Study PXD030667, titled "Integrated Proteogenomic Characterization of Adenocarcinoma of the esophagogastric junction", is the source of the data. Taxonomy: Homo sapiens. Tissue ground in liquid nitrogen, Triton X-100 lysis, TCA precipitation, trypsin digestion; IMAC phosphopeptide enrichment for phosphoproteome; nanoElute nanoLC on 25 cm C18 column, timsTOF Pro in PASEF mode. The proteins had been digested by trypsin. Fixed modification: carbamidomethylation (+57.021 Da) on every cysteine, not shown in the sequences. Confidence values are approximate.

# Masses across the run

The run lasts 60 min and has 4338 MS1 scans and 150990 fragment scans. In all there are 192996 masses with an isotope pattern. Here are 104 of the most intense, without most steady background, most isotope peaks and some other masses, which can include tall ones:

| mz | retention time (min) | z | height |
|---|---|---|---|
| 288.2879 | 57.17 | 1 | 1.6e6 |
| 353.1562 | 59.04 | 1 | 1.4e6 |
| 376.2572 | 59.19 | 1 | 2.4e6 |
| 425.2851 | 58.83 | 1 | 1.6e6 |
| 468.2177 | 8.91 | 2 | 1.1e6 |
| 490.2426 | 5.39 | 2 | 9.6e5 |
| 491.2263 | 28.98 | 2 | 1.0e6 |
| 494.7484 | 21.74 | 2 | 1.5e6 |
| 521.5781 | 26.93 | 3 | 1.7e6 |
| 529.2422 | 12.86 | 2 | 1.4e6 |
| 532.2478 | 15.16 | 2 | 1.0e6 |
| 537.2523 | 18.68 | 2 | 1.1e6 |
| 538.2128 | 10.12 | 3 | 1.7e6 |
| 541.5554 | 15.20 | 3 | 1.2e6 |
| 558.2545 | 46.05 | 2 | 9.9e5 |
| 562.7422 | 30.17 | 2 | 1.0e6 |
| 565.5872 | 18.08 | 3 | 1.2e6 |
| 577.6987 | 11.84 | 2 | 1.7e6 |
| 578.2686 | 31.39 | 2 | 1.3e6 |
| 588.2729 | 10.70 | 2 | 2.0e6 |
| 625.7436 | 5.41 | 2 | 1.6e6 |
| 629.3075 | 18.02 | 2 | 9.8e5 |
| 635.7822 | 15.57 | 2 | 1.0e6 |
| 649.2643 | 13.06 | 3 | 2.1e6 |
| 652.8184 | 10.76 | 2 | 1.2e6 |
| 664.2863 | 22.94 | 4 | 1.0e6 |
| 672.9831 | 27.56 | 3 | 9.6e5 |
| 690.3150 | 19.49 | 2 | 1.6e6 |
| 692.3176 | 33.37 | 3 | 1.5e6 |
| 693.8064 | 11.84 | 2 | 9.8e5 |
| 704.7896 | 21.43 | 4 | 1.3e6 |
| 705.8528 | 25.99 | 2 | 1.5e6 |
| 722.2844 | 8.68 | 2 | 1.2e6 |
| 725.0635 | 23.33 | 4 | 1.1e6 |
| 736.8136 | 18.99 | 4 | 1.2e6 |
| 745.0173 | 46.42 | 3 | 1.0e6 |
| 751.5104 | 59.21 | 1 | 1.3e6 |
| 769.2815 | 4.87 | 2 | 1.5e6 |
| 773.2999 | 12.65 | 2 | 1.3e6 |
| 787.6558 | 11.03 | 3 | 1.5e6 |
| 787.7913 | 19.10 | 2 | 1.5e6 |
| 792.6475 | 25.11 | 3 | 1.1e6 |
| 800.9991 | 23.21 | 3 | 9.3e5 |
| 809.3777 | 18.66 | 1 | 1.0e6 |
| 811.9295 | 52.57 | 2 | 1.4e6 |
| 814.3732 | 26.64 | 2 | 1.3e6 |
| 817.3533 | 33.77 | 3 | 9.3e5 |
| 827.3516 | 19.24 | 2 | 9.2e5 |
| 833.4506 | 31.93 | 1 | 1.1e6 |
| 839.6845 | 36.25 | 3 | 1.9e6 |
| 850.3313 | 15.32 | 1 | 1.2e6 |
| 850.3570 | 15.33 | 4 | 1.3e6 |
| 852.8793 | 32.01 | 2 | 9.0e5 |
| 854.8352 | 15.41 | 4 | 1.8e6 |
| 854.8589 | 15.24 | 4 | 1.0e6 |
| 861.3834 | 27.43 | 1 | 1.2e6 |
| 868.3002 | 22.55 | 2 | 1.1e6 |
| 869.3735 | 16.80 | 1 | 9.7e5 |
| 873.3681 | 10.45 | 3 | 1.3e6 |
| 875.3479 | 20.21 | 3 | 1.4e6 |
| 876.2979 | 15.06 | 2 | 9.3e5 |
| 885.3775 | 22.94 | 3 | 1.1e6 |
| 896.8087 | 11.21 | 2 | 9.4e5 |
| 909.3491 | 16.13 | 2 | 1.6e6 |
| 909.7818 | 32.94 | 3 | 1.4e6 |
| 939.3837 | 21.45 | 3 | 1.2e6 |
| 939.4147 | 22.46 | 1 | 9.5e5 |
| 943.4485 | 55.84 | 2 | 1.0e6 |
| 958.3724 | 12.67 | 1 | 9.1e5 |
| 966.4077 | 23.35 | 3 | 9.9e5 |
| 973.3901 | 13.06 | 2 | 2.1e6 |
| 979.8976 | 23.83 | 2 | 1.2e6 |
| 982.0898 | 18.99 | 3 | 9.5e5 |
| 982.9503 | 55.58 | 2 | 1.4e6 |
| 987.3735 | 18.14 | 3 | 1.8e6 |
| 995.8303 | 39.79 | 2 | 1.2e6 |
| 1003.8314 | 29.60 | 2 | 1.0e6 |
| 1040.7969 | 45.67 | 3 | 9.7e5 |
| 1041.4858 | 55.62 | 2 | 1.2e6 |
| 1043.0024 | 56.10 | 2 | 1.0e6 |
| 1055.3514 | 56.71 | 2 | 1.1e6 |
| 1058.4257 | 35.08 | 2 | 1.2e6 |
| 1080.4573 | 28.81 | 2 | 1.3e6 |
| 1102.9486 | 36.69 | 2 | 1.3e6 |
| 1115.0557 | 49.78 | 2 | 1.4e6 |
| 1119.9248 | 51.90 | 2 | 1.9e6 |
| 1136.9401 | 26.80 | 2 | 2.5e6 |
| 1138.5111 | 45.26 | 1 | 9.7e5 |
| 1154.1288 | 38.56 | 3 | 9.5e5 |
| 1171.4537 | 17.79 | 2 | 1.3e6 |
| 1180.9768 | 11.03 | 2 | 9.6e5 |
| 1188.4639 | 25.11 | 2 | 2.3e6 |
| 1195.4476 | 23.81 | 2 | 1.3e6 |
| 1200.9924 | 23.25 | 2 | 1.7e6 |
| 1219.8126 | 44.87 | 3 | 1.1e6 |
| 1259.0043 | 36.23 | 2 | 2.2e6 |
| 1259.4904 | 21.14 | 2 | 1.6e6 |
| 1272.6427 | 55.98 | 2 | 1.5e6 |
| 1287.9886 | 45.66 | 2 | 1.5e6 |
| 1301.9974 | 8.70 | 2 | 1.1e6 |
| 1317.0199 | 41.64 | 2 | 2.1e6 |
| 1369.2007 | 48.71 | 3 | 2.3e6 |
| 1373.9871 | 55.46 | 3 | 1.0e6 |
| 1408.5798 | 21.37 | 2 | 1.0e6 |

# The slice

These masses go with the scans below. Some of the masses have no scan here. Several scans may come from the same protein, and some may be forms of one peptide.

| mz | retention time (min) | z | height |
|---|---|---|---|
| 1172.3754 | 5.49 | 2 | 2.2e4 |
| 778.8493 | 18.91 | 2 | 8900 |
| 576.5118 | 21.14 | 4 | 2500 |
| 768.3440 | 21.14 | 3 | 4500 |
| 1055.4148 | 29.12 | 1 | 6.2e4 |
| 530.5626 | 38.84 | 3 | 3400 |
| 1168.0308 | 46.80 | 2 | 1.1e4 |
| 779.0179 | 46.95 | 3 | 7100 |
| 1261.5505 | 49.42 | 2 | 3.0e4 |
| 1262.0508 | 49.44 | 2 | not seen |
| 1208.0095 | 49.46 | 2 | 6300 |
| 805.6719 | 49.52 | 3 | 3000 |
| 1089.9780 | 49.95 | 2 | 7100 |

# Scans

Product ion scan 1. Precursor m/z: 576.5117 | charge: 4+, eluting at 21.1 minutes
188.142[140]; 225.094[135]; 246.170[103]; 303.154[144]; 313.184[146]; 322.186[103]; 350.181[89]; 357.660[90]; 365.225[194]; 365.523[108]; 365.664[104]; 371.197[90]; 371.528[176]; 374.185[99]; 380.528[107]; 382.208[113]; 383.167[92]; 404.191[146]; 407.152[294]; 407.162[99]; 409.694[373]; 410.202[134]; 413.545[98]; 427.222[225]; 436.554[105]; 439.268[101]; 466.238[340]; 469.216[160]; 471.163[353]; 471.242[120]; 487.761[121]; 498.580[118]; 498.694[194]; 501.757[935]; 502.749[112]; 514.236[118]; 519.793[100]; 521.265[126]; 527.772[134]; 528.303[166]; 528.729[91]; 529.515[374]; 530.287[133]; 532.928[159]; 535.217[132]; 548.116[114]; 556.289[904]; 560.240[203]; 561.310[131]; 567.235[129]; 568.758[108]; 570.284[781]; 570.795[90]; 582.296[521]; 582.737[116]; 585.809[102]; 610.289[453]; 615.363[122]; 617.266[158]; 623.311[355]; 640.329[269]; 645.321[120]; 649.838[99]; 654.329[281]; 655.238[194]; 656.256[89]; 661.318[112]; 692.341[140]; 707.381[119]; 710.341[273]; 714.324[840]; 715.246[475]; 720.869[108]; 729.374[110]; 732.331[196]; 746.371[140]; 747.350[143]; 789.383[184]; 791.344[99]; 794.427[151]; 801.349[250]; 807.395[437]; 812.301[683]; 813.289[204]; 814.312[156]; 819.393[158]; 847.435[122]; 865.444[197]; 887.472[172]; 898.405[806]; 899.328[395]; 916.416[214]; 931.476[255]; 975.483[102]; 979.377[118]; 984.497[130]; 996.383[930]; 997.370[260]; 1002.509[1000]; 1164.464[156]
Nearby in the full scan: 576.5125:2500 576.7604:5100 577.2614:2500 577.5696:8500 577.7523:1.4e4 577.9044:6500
Suggested sequence: HSASNLHALAHPAPSPGSCS[+79.9663]PK 98%
Peak assignments: 225.094 -> b2, 313.184 -> y3-H3PO4, 322.186 -> int LHA, 357.660 -> y7-H3PO4++, 365.664 -> b7-NH3++, 374.185 -> b7++, 380.528 -> b11+++, 383.167 -> b4, 409.694 -> b8++, 436.554 -> b13+++, 466.238 -> b9++, 498.694 -> y9++, 501.757 -> b10++, 560.240 -> y5-H3PO4, 570.284 -> b11++, 582.296 -> a6, 582.737 -> y11++, 610.289 -> b6, 617.266 -> y6-H3PO4, 645.321 -> b13-H2O++, 654.329 -> b13++, 714.324 -> y7-H3PO4, 715.246 -> y6, 746.371 -> b15++, 747.350 -> b7, 801.349 -> b8-NH3, 812.301 -> y7, 898.405 -> y9-H3PO4, 899.328 -> y8, 931.476 -> b9, 984.497 -> b10-H2O, 996.383 -> y9, 1002.509 -> b10, 1164.464 -> y11

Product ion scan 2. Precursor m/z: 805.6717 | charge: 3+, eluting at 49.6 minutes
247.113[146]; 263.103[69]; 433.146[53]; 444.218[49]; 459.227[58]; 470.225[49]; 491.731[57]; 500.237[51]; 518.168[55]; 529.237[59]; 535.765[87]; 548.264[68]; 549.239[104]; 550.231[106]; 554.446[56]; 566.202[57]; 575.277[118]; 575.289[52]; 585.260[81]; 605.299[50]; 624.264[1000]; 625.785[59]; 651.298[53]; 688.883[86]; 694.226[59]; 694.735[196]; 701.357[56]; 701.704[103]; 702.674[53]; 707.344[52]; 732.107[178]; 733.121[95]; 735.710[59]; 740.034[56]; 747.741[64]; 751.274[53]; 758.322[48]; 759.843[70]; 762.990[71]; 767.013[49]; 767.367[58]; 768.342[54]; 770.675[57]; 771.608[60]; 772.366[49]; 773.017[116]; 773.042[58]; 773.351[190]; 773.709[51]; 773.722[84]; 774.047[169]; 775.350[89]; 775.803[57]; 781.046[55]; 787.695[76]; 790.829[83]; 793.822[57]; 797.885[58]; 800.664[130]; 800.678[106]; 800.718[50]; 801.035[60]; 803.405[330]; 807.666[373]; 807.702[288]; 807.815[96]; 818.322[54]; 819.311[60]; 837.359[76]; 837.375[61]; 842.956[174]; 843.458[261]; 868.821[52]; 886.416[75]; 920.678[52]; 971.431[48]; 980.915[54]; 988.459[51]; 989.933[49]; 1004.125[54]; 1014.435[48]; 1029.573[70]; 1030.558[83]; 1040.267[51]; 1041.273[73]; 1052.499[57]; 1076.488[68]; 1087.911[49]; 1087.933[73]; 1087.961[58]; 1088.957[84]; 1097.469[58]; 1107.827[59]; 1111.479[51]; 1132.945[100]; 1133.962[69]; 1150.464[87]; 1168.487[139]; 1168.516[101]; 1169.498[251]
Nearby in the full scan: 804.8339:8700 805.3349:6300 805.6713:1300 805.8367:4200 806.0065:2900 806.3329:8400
Suggested sequence: RLSDS[+79.9663]PVFDAPPS[+79.9663]PPDSLSDR 70%; or RLS[+79.9663]DSPVFDAPPS[+79.9663]PPDSLSDR 10%; or RLSDS[+79.9663]PVFDAPPSPPDS[+79.9663]LSDR 5%
The doubt is over which residue is modified.
Peak assignments, assuming the first: 433.146 -> int APPS[+79.9663], 491.731 -> b8++, 500.237 -> int PDSLS, 535.765 -> b10-H3PO4++, 549.239 -> b9++, 575.277 -> y11-H3PO4++, 624.264 -> y11++, 773.017 -> precursor-H3PO4+++, 773.351 -> precursor-H3PO4+++ 13C, 790.829 -> y14++, 886.416 -> y8, 980.915 -> y18-H3PO4++, 1052.499 -> y10-H3PO4, 1097.469 -> b9, 1150.464 -> y10, 1168.516 -> b10

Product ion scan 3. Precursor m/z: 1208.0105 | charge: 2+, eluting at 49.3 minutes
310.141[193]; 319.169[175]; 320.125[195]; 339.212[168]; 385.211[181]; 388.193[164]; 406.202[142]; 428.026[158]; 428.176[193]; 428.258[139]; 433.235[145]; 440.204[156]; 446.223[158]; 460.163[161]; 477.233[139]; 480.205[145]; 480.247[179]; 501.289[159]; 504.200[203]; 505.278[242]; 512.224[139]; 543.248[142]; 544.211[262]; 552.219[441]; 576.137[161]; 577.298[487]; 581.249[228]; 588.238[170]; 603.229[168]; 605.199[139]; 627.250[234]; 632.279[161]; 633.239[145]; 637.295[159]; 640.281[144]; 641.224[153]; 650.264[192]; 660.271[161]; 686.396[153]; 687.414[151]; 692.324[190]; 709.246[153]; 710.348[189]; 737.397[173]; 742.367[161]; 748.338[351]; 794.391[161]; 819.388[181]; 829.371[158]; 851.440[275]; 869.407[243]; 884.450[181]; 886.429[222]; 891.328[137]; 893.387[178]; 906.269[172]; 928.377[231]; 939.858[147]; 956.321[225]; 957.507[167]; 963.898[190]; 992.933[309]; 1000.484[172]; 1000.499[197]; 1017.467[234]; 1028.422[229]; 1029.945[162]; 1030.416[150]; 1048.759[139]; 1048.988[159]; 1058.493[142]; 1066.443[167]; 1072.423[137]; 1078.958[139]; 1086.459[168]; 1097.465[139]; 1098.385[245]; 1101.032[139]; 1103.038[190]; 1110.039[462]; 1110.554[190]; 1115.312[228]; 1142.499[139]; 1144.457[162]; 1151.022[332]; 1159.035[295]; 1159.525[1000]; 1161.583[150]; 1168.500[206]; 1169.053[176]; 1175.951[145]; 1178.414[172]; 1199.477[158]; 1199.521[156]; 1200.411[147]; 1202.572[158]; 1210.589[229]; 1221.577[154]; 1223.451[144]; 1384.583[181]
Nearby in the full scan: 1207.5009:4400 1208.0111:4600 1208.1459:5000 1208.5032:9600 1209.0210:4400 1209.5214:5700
Suggested sequence: RLS[+79.9663]DSPVFDAPPS[+79.9663]PPDSLSDR 80%; or RLSDS[+79.9663]PVFDAPPS[+79.9663]PPDSLSDR 10%
The doubt is over which residue is modified.
Peak assignments, assuming the first: 339.212 -> b3-H3PO4, 552.219 -> b4, 577.298 -> y5, 692.324 -> y6, 737.397 -> b7-H3PO4, 869.407 -> y8-NH3, 884.450 -> b8-H3PO4, 886.429 -> y8, 1097.465 -> b9, 1159.035 -> precursor-H3PO4++, 1168.500 -> b10, 1199.521 -> precursor-NH3++

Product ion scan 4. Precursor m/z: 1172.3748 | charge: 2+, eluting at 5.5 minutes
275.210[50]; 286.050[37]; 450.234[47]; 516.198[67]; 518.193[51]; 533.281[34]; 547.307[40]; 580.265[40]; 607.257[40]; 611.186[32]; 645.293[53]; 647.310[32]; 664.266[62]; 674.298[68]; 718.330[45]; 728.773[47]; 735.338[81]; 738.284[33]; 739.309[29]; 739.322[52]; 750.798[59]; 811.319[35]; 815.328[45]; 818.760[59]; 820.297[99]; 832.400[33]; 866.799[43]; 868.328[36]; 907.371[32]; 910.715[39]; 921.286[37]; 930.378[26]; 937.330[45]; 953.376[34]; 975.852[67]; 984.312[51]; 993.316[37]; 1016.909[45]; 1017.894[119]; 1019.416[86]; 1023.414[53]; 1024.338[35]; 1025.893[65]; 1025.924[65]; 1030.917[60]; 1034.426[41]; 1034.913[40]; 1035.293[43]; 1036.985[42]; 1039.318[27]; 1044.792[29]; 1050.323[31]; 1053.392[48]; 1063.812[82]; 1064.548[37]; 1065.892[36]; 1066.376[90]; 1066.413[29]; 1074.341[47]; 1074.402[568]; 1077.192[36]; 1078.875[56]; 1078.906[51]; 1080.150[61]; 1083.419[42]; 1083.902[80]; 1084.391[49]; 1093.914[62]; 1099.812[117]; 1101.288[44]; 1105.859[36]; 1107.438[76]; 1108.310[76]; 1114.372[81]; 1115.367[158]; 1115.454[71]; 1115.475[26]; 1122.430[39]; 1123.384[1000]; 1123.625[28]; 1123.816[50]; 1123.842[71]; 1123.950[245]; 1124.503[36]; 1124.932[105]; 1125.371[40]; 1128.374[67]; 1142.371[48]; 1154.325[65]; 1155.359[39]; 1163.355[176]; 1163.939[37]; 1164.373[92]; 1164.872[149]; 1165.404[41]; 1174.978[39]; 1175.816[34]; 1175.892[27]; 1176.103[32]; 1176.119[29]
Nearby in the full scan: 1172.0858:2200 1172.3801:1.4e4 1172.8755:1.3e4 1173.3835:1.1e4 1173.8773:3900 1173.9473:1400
Suggested sequence: not identified

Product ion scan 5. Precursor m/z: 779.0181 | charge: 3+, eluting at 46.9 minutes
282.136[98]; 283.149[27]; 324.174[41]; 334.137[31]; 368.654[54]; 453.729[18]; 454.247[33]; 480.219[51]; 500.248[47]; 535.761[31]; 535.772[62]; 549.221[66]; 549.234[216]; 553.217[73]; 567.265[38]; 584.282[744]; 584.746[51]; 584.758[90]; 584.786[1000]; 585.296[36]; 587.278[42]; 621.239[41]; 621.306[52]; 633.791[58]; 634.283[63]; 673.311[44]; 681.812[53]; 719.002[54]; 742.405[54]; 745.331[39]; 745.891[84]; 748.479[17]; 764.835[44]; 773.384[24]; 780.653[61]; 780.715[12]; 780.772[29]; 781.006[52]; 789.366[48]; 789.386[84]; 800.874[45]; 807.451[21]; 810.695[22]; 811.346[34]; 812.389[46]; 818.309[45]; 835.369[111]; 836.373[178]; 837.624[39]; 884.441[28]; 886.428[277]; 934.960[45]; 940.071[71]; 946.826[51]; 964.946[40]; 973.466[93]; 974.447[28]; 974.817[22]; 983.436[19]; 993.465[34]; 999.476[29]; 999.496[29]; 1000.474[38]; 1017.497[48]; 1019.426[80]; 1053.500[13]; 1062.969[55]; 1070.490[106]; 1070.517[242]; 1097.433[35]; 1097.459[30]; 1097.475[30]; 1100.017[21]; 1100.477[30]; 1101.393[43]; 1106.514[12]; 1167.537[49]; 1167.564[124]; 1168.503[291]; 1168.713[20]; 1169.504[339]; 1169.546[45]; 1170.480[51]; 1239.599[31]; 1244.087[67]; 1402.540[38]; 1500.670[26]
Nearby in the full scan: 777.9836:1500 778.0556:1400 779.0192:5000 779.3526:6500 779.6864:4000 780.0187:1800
Suggested sequence: RLS[+79.9663]DSPVFDAPPSPPDSLSDR 55%; or RLSDS[+79.9663]PVFDAPPSPPDSLSDR 40%
The doubt is over which residue is modified.
Peak assignments, assuming the first: 334.137 -> int FDA, 368.654 -> b6++, 454.247 -> b4-H3PO4, 500.248 -> b9-H3PO4++, 535.761 -> y10++, 535.772 -> b10-H3PO4++, 549.234 -> b9++, 584.282 -> y11++, 584.758 -> b10++, 584.786 -> y11++ 13C, 621.239 -> b5-H2O, 681.812 -> b12++, 764.835 -> b14-H2O++, 773.384 -> b15-H3PO4++, 789.366 -> y7, 835.369 -> b7, 886.428 -> y8, 973.466 -> y9, 999.496 -> b9-H3PO4, 1053.500 -> y10-NH3, 1070.517 -> y10, 1097.459 -> b9, 1167.564 -> y11, 1168.503 -> b10, 1169.504 -> b10 13C, 1500.670 -> y14

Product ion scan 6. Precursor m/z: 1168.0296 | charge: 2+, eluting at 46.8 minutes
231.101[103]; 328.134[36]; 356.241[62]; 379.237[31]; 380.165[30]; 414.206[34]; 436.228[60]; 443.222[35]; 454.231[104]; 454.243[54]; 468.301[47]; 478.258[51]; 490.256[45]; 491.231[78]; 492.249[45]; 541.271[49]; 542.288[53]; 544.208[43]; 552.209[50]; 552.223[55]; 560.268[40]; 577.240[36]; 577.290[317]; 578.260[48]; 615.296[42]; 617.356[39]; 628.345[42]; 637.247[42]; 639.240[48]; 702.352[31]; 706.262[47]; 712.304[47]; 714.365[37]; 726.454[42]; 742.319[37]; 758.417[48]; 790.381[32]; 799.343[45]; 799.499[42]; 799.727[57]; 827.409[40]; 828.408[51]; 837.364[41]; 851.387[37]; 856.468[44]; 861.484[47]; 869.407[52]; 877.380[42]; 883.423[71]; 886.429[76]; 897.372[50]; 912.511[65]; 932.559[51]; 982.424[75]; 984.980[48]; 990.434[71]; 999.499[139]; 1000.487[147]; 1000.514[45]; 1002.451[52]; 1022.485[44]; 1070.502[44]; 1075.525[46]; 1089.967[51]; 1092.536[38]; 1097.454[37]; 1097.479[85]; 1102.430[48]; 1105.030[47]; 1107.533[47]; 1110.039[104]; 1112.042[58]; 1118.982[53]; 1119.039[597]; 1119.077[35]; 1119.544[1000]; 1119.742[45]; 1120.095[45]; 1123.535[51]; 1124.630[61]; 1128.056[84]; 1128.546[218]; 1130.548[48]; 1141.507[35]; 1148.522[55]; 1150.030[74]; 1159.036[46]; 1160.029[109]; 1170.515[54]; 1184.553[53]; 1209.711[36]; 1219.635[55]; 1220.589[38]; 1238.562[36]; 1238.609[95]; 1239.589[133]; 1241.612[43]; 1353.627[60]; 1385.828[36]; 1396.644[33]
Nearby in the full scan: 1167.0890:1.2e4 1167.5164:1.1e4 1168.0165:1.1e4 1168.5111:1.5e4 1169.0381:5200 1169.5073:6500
Suggested sequence: RLSDS[+79.9663]PVFDAPPSPPDSLSDR 45%; or RLS[+79.9663]DSPVFDAPPSPPDSLSDR 40%
The doubt is over which residue is modified.
Peak assignments, assuming the first: 454.243 -> b4-H2O, 490.256 -> y4, 541.271 -> b5-H3PO4, 560.268 -> y5-NH3, 577.290 -> y5, 639.240 -> b5, 742.319 -> y14-NH3++, 869.407 -> y8-NH3, 883.423 -> y17-H3PO4++, 886.429 -> y8, 982.424 -> b8, 999.499 -> b9-H3PO4, 1070.502 -> y10, 1089.967 -> y20++, 1097.454 -> b9, 1119.039 -> precursor-H3PO4++, 1119.544 -> precursor-H3PO4++ 13C, 1159.036 -> precursor-H2O++, 1220.589 -> y12-H2O, 1238.609 -> y12, 1353.627 -> y13

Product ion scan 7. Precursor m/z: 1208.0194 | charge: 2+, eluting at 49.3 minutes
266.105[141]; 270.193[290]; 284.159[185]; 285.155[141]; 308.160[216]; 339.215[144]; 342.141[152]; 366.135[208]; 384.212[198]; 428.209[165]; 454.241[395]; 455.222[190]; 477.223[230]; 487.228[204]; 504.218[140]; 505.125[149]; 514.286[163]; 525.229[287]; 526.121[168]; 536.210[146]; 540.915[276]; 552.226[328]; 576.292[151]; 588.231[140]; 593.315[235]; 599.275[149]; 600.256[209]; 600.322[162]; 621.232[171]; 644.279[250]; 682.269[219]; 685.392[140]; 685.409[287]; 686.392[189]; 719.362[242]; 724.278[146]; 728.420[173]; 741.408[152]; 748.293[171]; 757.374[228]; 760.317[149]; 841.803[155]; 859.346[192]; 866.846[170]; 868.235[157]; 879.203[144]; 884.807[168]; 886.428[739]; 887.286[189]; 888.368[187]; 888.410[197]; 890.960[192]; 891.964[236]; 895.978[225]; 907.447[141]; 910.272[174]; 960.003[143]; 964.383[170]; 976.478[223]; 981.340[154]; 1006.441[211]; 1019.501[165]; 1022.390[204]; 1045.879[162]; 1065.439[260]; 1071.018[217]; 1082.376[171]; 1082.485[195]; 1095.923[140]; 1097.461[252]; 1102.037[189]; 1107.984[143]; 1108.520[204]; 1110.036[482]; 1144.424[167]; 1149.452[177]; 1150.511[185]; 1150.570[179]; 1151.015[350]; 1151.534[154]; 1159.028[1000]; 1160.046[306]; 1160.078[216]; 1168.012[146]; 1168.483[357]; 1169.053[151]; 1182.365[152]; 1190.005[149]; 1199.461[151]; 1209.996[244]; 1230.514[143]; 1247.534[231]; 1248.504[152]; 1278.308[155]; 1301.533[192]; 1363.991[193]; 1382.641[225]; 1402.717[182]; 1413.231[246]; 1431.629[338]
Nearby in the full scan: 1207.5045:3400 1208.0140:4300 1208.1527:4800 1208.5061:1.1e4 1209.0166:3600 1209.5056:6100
Suggested sequence: RLS[+79.9663]DSPVFDAPPS[+79.9663]PPDSLSDR 80%
Peak assignments: 270.193 -> b2, 284.159 -> int SPV, 339.215 -> b3-H3PO4, 454.241 -> b4-H3PO4, 552.226 -> b4, 621.232 -> b5-H2O, 886.428 -> y8, 1097.461 -> b9, 1150.511 -> b10-H2O, 1159.028 -> precursor-H3PO4++, 1168.483 -> b10, 1230.514 -> y11-NH3, 1247.534 -> y11, 1301.533 -> y12-NH3, 1431.629 -> b13-H3PO4

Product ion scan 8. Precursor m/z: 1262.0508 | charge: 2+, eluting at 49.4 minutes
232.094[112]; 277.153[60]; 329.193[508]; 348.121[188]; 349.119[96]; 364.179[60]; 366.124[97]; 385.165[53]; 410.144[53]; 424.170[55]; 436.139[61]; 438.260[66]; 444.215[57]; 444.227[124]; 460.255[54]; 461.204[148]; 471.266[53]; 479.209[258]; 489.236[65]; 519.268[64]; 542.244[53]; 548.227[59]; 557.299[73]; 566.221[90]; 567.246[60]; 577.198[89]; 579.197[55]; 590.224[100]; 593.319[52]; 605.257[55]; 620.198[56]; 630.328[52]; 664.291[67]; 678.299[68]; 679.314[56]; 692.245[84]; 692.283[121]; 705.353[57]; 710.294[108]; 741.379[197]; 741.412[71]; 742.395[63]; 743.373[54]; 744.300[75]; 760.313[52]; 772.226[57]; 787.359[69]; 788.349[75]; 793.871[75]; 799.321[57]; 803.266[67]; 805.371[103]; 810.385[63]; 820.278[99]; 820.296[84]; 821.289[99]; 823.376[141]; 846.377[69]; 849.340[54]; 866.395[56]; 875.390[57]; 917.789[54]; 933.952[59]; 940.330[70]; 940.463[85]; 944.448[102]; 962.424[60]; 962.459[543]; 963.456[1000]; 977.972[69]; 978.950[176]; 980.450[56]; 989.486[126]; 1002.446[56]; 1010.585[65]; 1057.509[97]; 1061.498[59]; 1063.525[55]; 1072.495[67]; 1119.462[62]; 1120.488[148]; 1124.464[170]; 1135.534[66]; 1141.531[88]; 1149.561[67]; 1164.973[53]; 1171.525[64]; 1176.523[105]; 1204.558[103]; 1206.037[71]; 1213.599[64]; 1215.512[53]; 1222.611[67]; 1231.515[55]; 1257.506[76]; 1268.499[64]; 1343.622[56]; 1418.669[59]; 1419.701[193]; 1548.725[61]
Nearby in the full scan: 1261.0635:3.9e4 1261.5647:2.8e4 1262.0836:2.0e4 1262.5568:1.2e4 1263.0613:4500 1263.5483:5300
Suggested sequence: DSYLSGSLSSGSLSGSES[+79.9663]PSLDPGR with an M+1 precursor 75%; or DSYLSGSLSSGSLSGS[+79.9663]ESPSLDPGR with an M+1 precursor 5%; or DSYLSGSLSSGSLS[+79.9663]GSESPSLDPGR with an M+1 precursor 5%
The doubt is over which residue is modified.
Peak assignments, assuming the first: 329.193 -> y3, 348.121 -> b3-H2O, 366.124 -> b3, 444.215 -> y4, 461.204 -> b4-H2O, 479.209 -> b4, 548.227 -> b5-H2O, 557.299 -> y5, 605.257 -> b6-H2O, 692.283 -> b7-H2O, 710.294 -> b7, 741.379 -> y7, 805.371 -> b8-H2O, 823.376 -> b8, 1124.464 -> y10, 1268.499 -> y12

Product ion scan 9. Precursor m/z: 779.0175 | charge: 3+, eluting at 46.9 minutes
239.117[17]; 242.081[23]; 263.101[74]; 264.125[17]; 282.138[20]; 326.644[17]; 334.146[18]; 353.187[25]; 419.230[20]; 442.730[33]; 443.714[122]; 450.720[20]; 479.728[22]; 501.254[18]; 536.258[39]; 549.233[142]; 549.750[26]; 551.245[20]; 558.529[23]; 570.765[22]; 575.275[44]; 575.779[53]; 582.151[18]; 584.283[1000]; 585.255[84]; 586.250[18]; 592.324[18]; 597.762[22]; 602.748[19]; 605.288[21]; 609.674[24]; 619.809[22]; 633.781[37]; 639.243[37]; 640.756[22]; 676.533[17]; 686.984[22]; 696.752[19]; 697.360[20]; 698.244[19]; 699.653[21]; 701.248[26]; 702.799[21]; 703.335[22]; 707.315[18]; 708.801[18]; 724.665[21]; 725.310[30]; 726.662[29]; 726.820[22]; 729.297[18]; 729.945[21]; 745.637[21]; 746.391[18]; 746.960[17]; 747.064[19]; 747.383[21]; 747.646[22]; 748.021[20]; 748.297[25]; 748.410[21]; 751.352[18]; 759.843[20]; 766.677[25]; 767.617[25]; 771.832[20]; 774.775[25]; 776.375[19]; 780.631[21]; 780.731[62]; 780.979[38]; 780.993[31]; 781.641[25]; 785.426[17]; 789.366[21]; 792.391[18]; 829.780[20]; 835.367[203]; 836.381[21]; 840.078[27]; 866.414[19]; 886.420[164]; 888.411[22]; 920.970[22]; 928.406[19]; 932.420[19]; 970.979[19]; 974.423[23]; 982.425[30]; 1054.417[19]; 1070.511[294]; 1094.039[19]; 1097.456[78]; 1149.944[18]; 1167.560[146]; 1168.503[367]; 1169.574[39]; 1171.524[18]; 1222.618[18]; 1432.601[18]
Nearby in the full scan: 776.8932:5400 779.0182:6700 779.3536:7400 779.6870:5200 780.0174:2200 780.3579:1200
Suggested sequence: RLSDS[+79.9663]PVFDAPPSPPDSLSDR 75%; or RLS[+79.9663]DSPVFDAPPSPPDSLSDR 15%
The doubt is over which residue is modified.
Peak assignments, assuming the first: 263.101 -> int FD, 442.730 -> b8-H3PO4++, 443.714 -> y8++, 549.233 -> b9++, 575.275 -> y11-H2O++, 575.779 -> y11-NH3++, 584.283 -> y11++, 619.809 -> y12++, 639.243 -> b5, 725.310 -> b13++, 789.366 -> y7, 835.367 -> b7, 886.420 -> y8, 932.420 -> y17++, 982.425 -> b8, 1070.511 -> y10, 1097.456 -> b9, 1167.560 -> y11, 1168.503 -> b10, 1432.601 -> b13-NH3

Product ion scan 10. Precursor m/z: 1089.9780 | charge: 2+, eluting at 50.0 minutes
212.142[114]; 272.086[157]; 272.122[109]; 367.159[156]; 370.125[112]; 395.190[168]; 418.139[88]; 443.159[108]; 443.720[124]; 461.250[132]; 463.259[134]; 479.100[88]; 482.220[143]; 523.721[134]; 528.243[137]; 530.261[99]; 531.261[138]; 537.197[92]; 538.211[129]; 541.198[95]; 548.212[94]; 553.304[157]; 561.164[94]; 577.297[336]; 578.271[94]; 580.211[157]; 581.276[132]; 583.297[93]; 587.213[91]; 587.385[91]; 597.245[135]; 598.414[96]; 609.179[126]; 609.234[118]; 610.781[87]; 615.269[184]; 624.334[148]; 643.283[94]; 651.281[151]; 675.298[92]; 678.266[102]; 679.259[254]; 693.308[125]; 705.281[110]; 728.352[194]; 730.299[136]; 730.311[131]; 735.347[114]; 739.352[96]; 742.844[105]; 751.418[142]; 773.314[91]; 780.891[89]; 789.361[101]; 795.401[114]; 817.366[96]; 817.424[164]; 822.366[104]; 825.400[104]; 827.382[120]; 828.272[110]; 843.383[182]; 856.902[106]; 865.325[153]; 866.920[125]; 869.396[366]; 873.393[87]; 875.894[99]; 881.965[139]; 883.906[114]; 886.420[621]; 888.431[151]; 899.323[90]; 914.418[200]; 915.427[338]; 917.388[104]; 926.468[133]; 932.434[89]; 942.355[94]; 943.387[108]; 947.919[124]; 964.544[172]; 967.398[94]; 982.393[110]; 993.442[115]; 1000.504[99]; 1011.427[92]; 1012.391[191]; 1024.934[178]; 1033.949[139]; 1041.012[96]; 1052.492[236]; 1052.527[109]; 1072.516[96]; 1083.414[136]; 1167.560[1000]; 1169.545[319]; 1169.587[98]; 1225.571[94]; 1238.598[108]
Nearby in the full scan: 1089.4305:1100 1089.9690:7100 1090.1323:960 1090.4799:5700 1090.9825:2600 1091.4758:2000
Suggested sequence: LSDS[+79.9663]PVFDAPPSPPDSLSDR 80%; or LS[+79.9663]DSPVFDAPPSPPDSLSDR 10%
The doubt is over which residue is modified.
Peak assignments, assuming the first: 482.220 -> b5-H3PO4, 530.261 -> int PVFDA, 577.297 -> y5, 580.211 -> b5, 675.298 -> y6-NH3, 679.259 -> b6, 728.352 -> b7-H3PO4, 789.361 -> y7, 843.383 -> b8-H3PO4, 869.396 -> y8-NH3, 886.420 -> y8, 914.418 -> b9-H3PO4, 1012.391 -> b9, 1024.934 -> y19-NH3++, 1041.012 -> precursor-H3PO4++, 1052.492 -> y10-H2O, 1167.560 -> y11, 1238.598 -> y12

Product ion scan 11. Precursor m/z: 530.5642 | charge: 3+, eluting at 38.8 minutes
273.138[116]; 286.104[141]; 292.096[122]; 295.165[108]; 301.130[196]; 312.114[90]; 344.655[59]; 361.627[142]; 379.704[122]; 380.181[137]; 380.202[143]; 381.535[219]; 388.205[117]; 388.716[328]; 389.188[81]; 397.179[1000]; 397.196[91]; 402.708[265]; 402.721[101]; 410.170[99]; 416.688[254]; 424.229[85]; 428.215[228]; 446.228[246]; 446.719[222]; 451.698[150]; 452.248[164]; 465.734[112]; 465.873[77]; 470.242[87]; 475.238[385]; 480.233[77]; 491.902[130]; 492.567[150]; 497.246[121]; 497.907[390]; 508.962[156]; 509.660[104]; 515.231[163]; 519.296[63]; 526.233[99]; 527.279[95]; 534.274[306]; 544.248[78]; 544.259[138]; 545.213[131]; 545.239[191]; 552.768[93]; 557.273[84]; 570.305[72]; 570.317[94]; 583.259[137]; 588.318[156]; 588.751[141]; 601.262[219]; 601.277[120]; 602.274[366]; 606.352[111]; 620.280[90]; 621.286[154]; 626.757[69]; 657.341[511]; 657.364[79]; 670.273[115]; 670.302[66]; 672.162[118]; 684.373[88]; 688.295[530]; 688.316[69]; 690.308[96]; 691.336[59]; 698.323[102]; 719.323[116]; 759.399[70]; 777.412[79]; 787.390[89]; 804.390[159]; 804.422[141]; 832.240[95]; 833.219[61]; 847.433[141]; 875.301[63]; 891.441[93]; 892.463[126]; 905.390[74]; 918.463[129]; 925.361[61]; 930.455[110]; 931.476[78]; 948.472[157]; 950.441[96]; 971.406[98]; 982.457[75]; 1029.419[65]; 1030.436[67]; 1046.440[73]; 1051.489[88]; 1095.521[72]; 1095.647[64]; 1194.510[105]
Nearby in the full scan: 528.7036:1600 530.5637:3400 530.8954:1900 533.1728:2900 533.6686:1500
Suggested sequence: LHHSLS[+79.9663]FSGFPSGH 98%
Peak assignments: 344.655 -> y7++, 388.205 -> b3, 397.179 -> y4, 402.708 -> b7-H3PO4++, 446.228 -> b8-H3PO4++, 451.698 -> b7++, 475.238 -> b4, 497.907 -> precursor-H3PO4+++, 526.233 -> y5-H2O, 544.248 -> y5, 570.317 -> b5-H2O, 583.259 -> y6-H2O, 588.318 -> b5, 601.277 -> y6, 621.286 -> y12-H3PO4++, 657.341 -> b6-H3PO4, 670.273 -> y12++, 670.302 -> y7-H2O, 688.295 -> y7, 804.422 -> b7-H3PO4, 891.441 -> b8-H3PO4, 948.472 -> b9-H3PO4, 971.406 -> b8-H2O, 1046.440 -> b9, 1095.521 -> b10-H3PO4

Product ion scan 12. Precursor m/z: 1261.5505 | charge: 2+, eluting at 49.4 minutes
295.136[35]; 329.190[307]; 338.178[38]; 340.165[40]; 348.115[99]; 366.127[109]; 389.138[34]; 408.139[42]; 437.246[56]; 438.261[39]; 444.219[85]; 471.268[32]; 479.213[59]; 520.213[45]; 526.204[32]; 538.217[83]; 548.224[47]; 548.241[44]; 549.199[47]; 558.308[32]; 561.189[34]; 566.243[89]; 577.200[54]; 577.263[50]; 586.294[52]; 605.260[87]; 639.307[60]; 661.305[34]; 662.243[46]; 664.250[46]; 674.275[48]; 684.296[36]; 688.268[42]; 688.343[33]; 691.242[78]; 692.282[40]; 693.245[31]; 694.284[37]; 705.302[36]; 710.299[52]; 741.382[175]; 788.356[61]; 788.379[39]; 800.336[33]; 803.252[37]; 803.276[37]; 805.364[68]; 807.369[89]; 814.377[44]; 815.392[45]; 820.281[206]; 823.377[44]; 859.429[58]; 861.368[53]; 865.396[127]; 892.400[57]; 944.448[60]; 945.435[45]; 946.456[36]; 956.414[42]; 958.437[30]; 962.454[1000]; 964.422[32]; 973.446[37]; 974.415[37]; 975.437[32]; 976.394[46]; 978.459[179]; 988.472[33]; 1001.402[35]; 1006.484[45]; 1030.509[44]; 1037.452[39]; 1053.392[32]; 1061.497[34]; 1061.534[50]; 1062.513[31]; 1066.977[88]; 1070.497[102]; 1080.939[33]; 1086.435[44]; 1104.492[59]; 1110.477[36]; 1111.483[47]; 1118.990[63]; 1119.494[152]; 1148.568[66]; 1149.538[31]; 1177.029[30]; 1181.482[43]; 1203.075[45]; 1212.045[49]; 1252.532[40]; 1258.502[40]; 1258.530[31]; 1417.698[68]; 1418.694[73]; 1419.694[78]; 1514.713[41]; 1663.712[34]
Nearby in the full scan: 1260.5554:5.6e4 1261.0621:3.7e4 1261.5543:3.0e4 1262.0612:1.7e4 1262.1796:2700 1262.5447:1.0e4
Suggested sequence: DSYLSGSLSSGSLSGSES[+79.9663]PSLDPGR 80%; or DSYLSGSLSSGSLSGS[+79.9663]ESPSLDPGR 5%
The doubt is over which residue is modified.
Peak assignments, assuming the first: 329.190 -> y3, 348.115 -> b3-H2O, 366.127 -> b3, 444.219 -> y4, 479.213 -> b4, 548.241 -> b5-H2O, 566.243 -> b5, 605.260 -> b6-H2O, 692.282 -> b7-H2O, 710.299 -> b7, 741.382 -> y7, 805.364 -> b8-H2O, 823.377 -> b8, 892.400 -> b9-H2O, 973.446 -> y21-H3PO4++, 1181.482 -> y11, 1252.532 -> precursor-H2O++, 1514.713 -> y16-H3PO4

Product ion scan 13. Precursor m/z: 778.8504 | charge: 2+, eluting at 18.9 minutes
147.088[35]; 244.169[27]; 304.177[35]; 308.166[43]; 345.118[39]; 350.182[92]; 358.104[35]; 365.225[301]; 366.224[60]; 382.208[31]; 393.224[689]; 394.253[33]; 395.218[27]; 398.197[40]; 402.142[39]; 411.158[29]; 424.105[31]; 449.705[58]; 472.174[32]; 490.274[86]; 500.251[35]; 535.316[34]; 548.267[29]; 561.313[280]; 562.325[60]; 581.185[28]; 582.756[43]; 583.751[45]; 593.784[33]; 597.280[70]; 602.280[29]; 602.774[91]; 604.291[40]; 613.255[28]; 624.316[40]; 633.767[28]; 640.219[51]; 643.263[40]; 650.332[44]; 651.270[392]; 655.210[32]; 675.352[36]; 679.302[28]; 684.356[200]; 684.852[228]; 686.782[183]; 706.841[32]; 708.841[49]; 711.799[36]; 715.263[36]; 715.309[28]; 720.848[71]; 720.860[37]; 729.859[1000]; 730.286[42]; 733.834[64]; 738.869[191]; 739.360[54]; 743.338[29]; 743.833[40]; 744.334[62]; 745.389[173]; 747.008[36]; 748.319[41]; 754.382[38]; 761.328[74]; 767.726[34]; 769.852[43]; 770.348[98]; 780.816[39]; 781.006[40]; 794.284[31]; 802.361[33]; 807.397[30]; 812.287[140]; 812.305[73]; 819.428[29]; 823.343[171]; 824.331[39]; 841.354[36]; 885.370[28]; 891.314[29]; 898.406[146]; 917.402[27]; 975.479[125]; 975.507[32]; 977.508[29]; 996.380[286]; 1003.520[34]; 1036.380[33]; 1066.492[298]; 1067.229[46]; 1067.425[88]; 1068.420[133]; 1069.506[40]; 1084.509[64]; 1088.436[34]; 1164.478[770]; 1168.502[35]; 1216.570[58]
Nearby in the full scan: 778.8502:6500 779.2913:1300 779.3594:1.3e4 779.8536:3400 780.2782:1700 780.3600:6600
Against scan 1, the neutral mass is about 746.33 Da lighter. Shared peaks include scan 1's y7, y9 and y11.
Suggested sequence: ALAHPAPSPGSCS[+79.9663]PK 85%; or ALAHPAPSPGS[+79.9663]CSPK 15%
The doubt is over which residue is modified.
Peak assignments, assuming the first: 244.169 -> y2, 393.224 -> b4, 402.142 -> int PGSC, 411.158 -> y3, 449.705 -> y9-H3PO4++, 490.274 -> b5, 561.313 -> b6, 602.280 -> y12-H3PO4++, 640.219 -> y5-H2O, 651.270 -> y12++, 686.782 -> y13++, 729.859 -> precursor-H3PO4++, 743.338 -> y14++, 743.833 -> y14++ 13C, 744.334 -> y14++ 13C2, 745.389 -> b8, 769.852 -> precursor-H2O++, 770.348 -> precursor-NH3++, 794.284 -> y7-H2O, 812.305 -> y7, 898.406 -> y9-H3PO4, 996.380 -> y9, 1066.492 -> y11-H3PO4, 1067.425 -> y10, 1164.478 -> y11

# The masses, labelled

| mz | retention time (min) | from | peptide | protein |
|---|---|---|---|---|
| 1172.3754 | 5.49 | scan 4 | unknown | - |
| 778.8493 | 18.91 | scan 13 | ALAHPAPSPGSCS[+79.9663]PK (site uncertain) | ZFP36L2 |
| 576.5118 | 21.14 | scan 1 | HSASNLHALAHPAPSPGSCS[+79.9663]PK | ZFP36L2 |
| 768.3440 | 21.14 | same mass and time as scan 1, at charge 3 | HSASNLHALAHPAPSPGSCS[+79.9663]PK | ZFP36L2 |
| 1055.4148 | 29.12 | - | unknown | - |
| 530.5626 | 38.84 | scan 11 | LHHSLS[+79.9663]FSGFPSGH | ZFP36L2 |
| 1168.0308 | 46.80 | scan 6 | RLSDS[+79.9663]PVFDAPPSPPDSLSDR (site uncertain) | ZFP36L2 |
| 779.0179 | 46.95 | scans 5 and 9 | RLSDS[+79.9663]PVFDAPPSPPDSLSDR (site uncertain) | ZFP36L2 |
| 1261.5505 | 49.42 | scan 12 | DSYLSGSLSSGSLSGSES[+79.9663]PSLDPGR (site uncertain) | ZFP36L2 |
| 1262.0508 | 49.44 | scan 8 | DSYLSGSLSSGSLSGSES[+79.9663]PSLDPGR with an M+1 precursor (site uncertain) | ZFP36L2 |
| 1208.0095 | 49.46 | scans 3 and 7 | RLS[+79.9663]DSPVFDAPPS[+79.9663]PPDSLSDR (site uncertain) | ZFP36L2 |
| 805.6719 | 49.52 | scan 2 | RLSDS[+79.9663]PVFDAPPS[+79.9663]PPDSLSDR (site uncertain) | ZFP36L2 |
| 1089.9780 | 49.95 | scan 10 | LSDS[+79.9663]PVFDAPPSPPDSLSDR (site uncertain) | ZFP36L2 |

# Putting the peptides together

- Scans 1, 2, 3, 5, 6, 8, 9, 10, 11, 12 and 13: 6 peptides of mRNA decay activator protein ZFP36L2 (ZFP36L2, P47974). These scans cover residues 56-77, 254-267 and 436-481 of its 494 residues. Scan 7 may belong here too.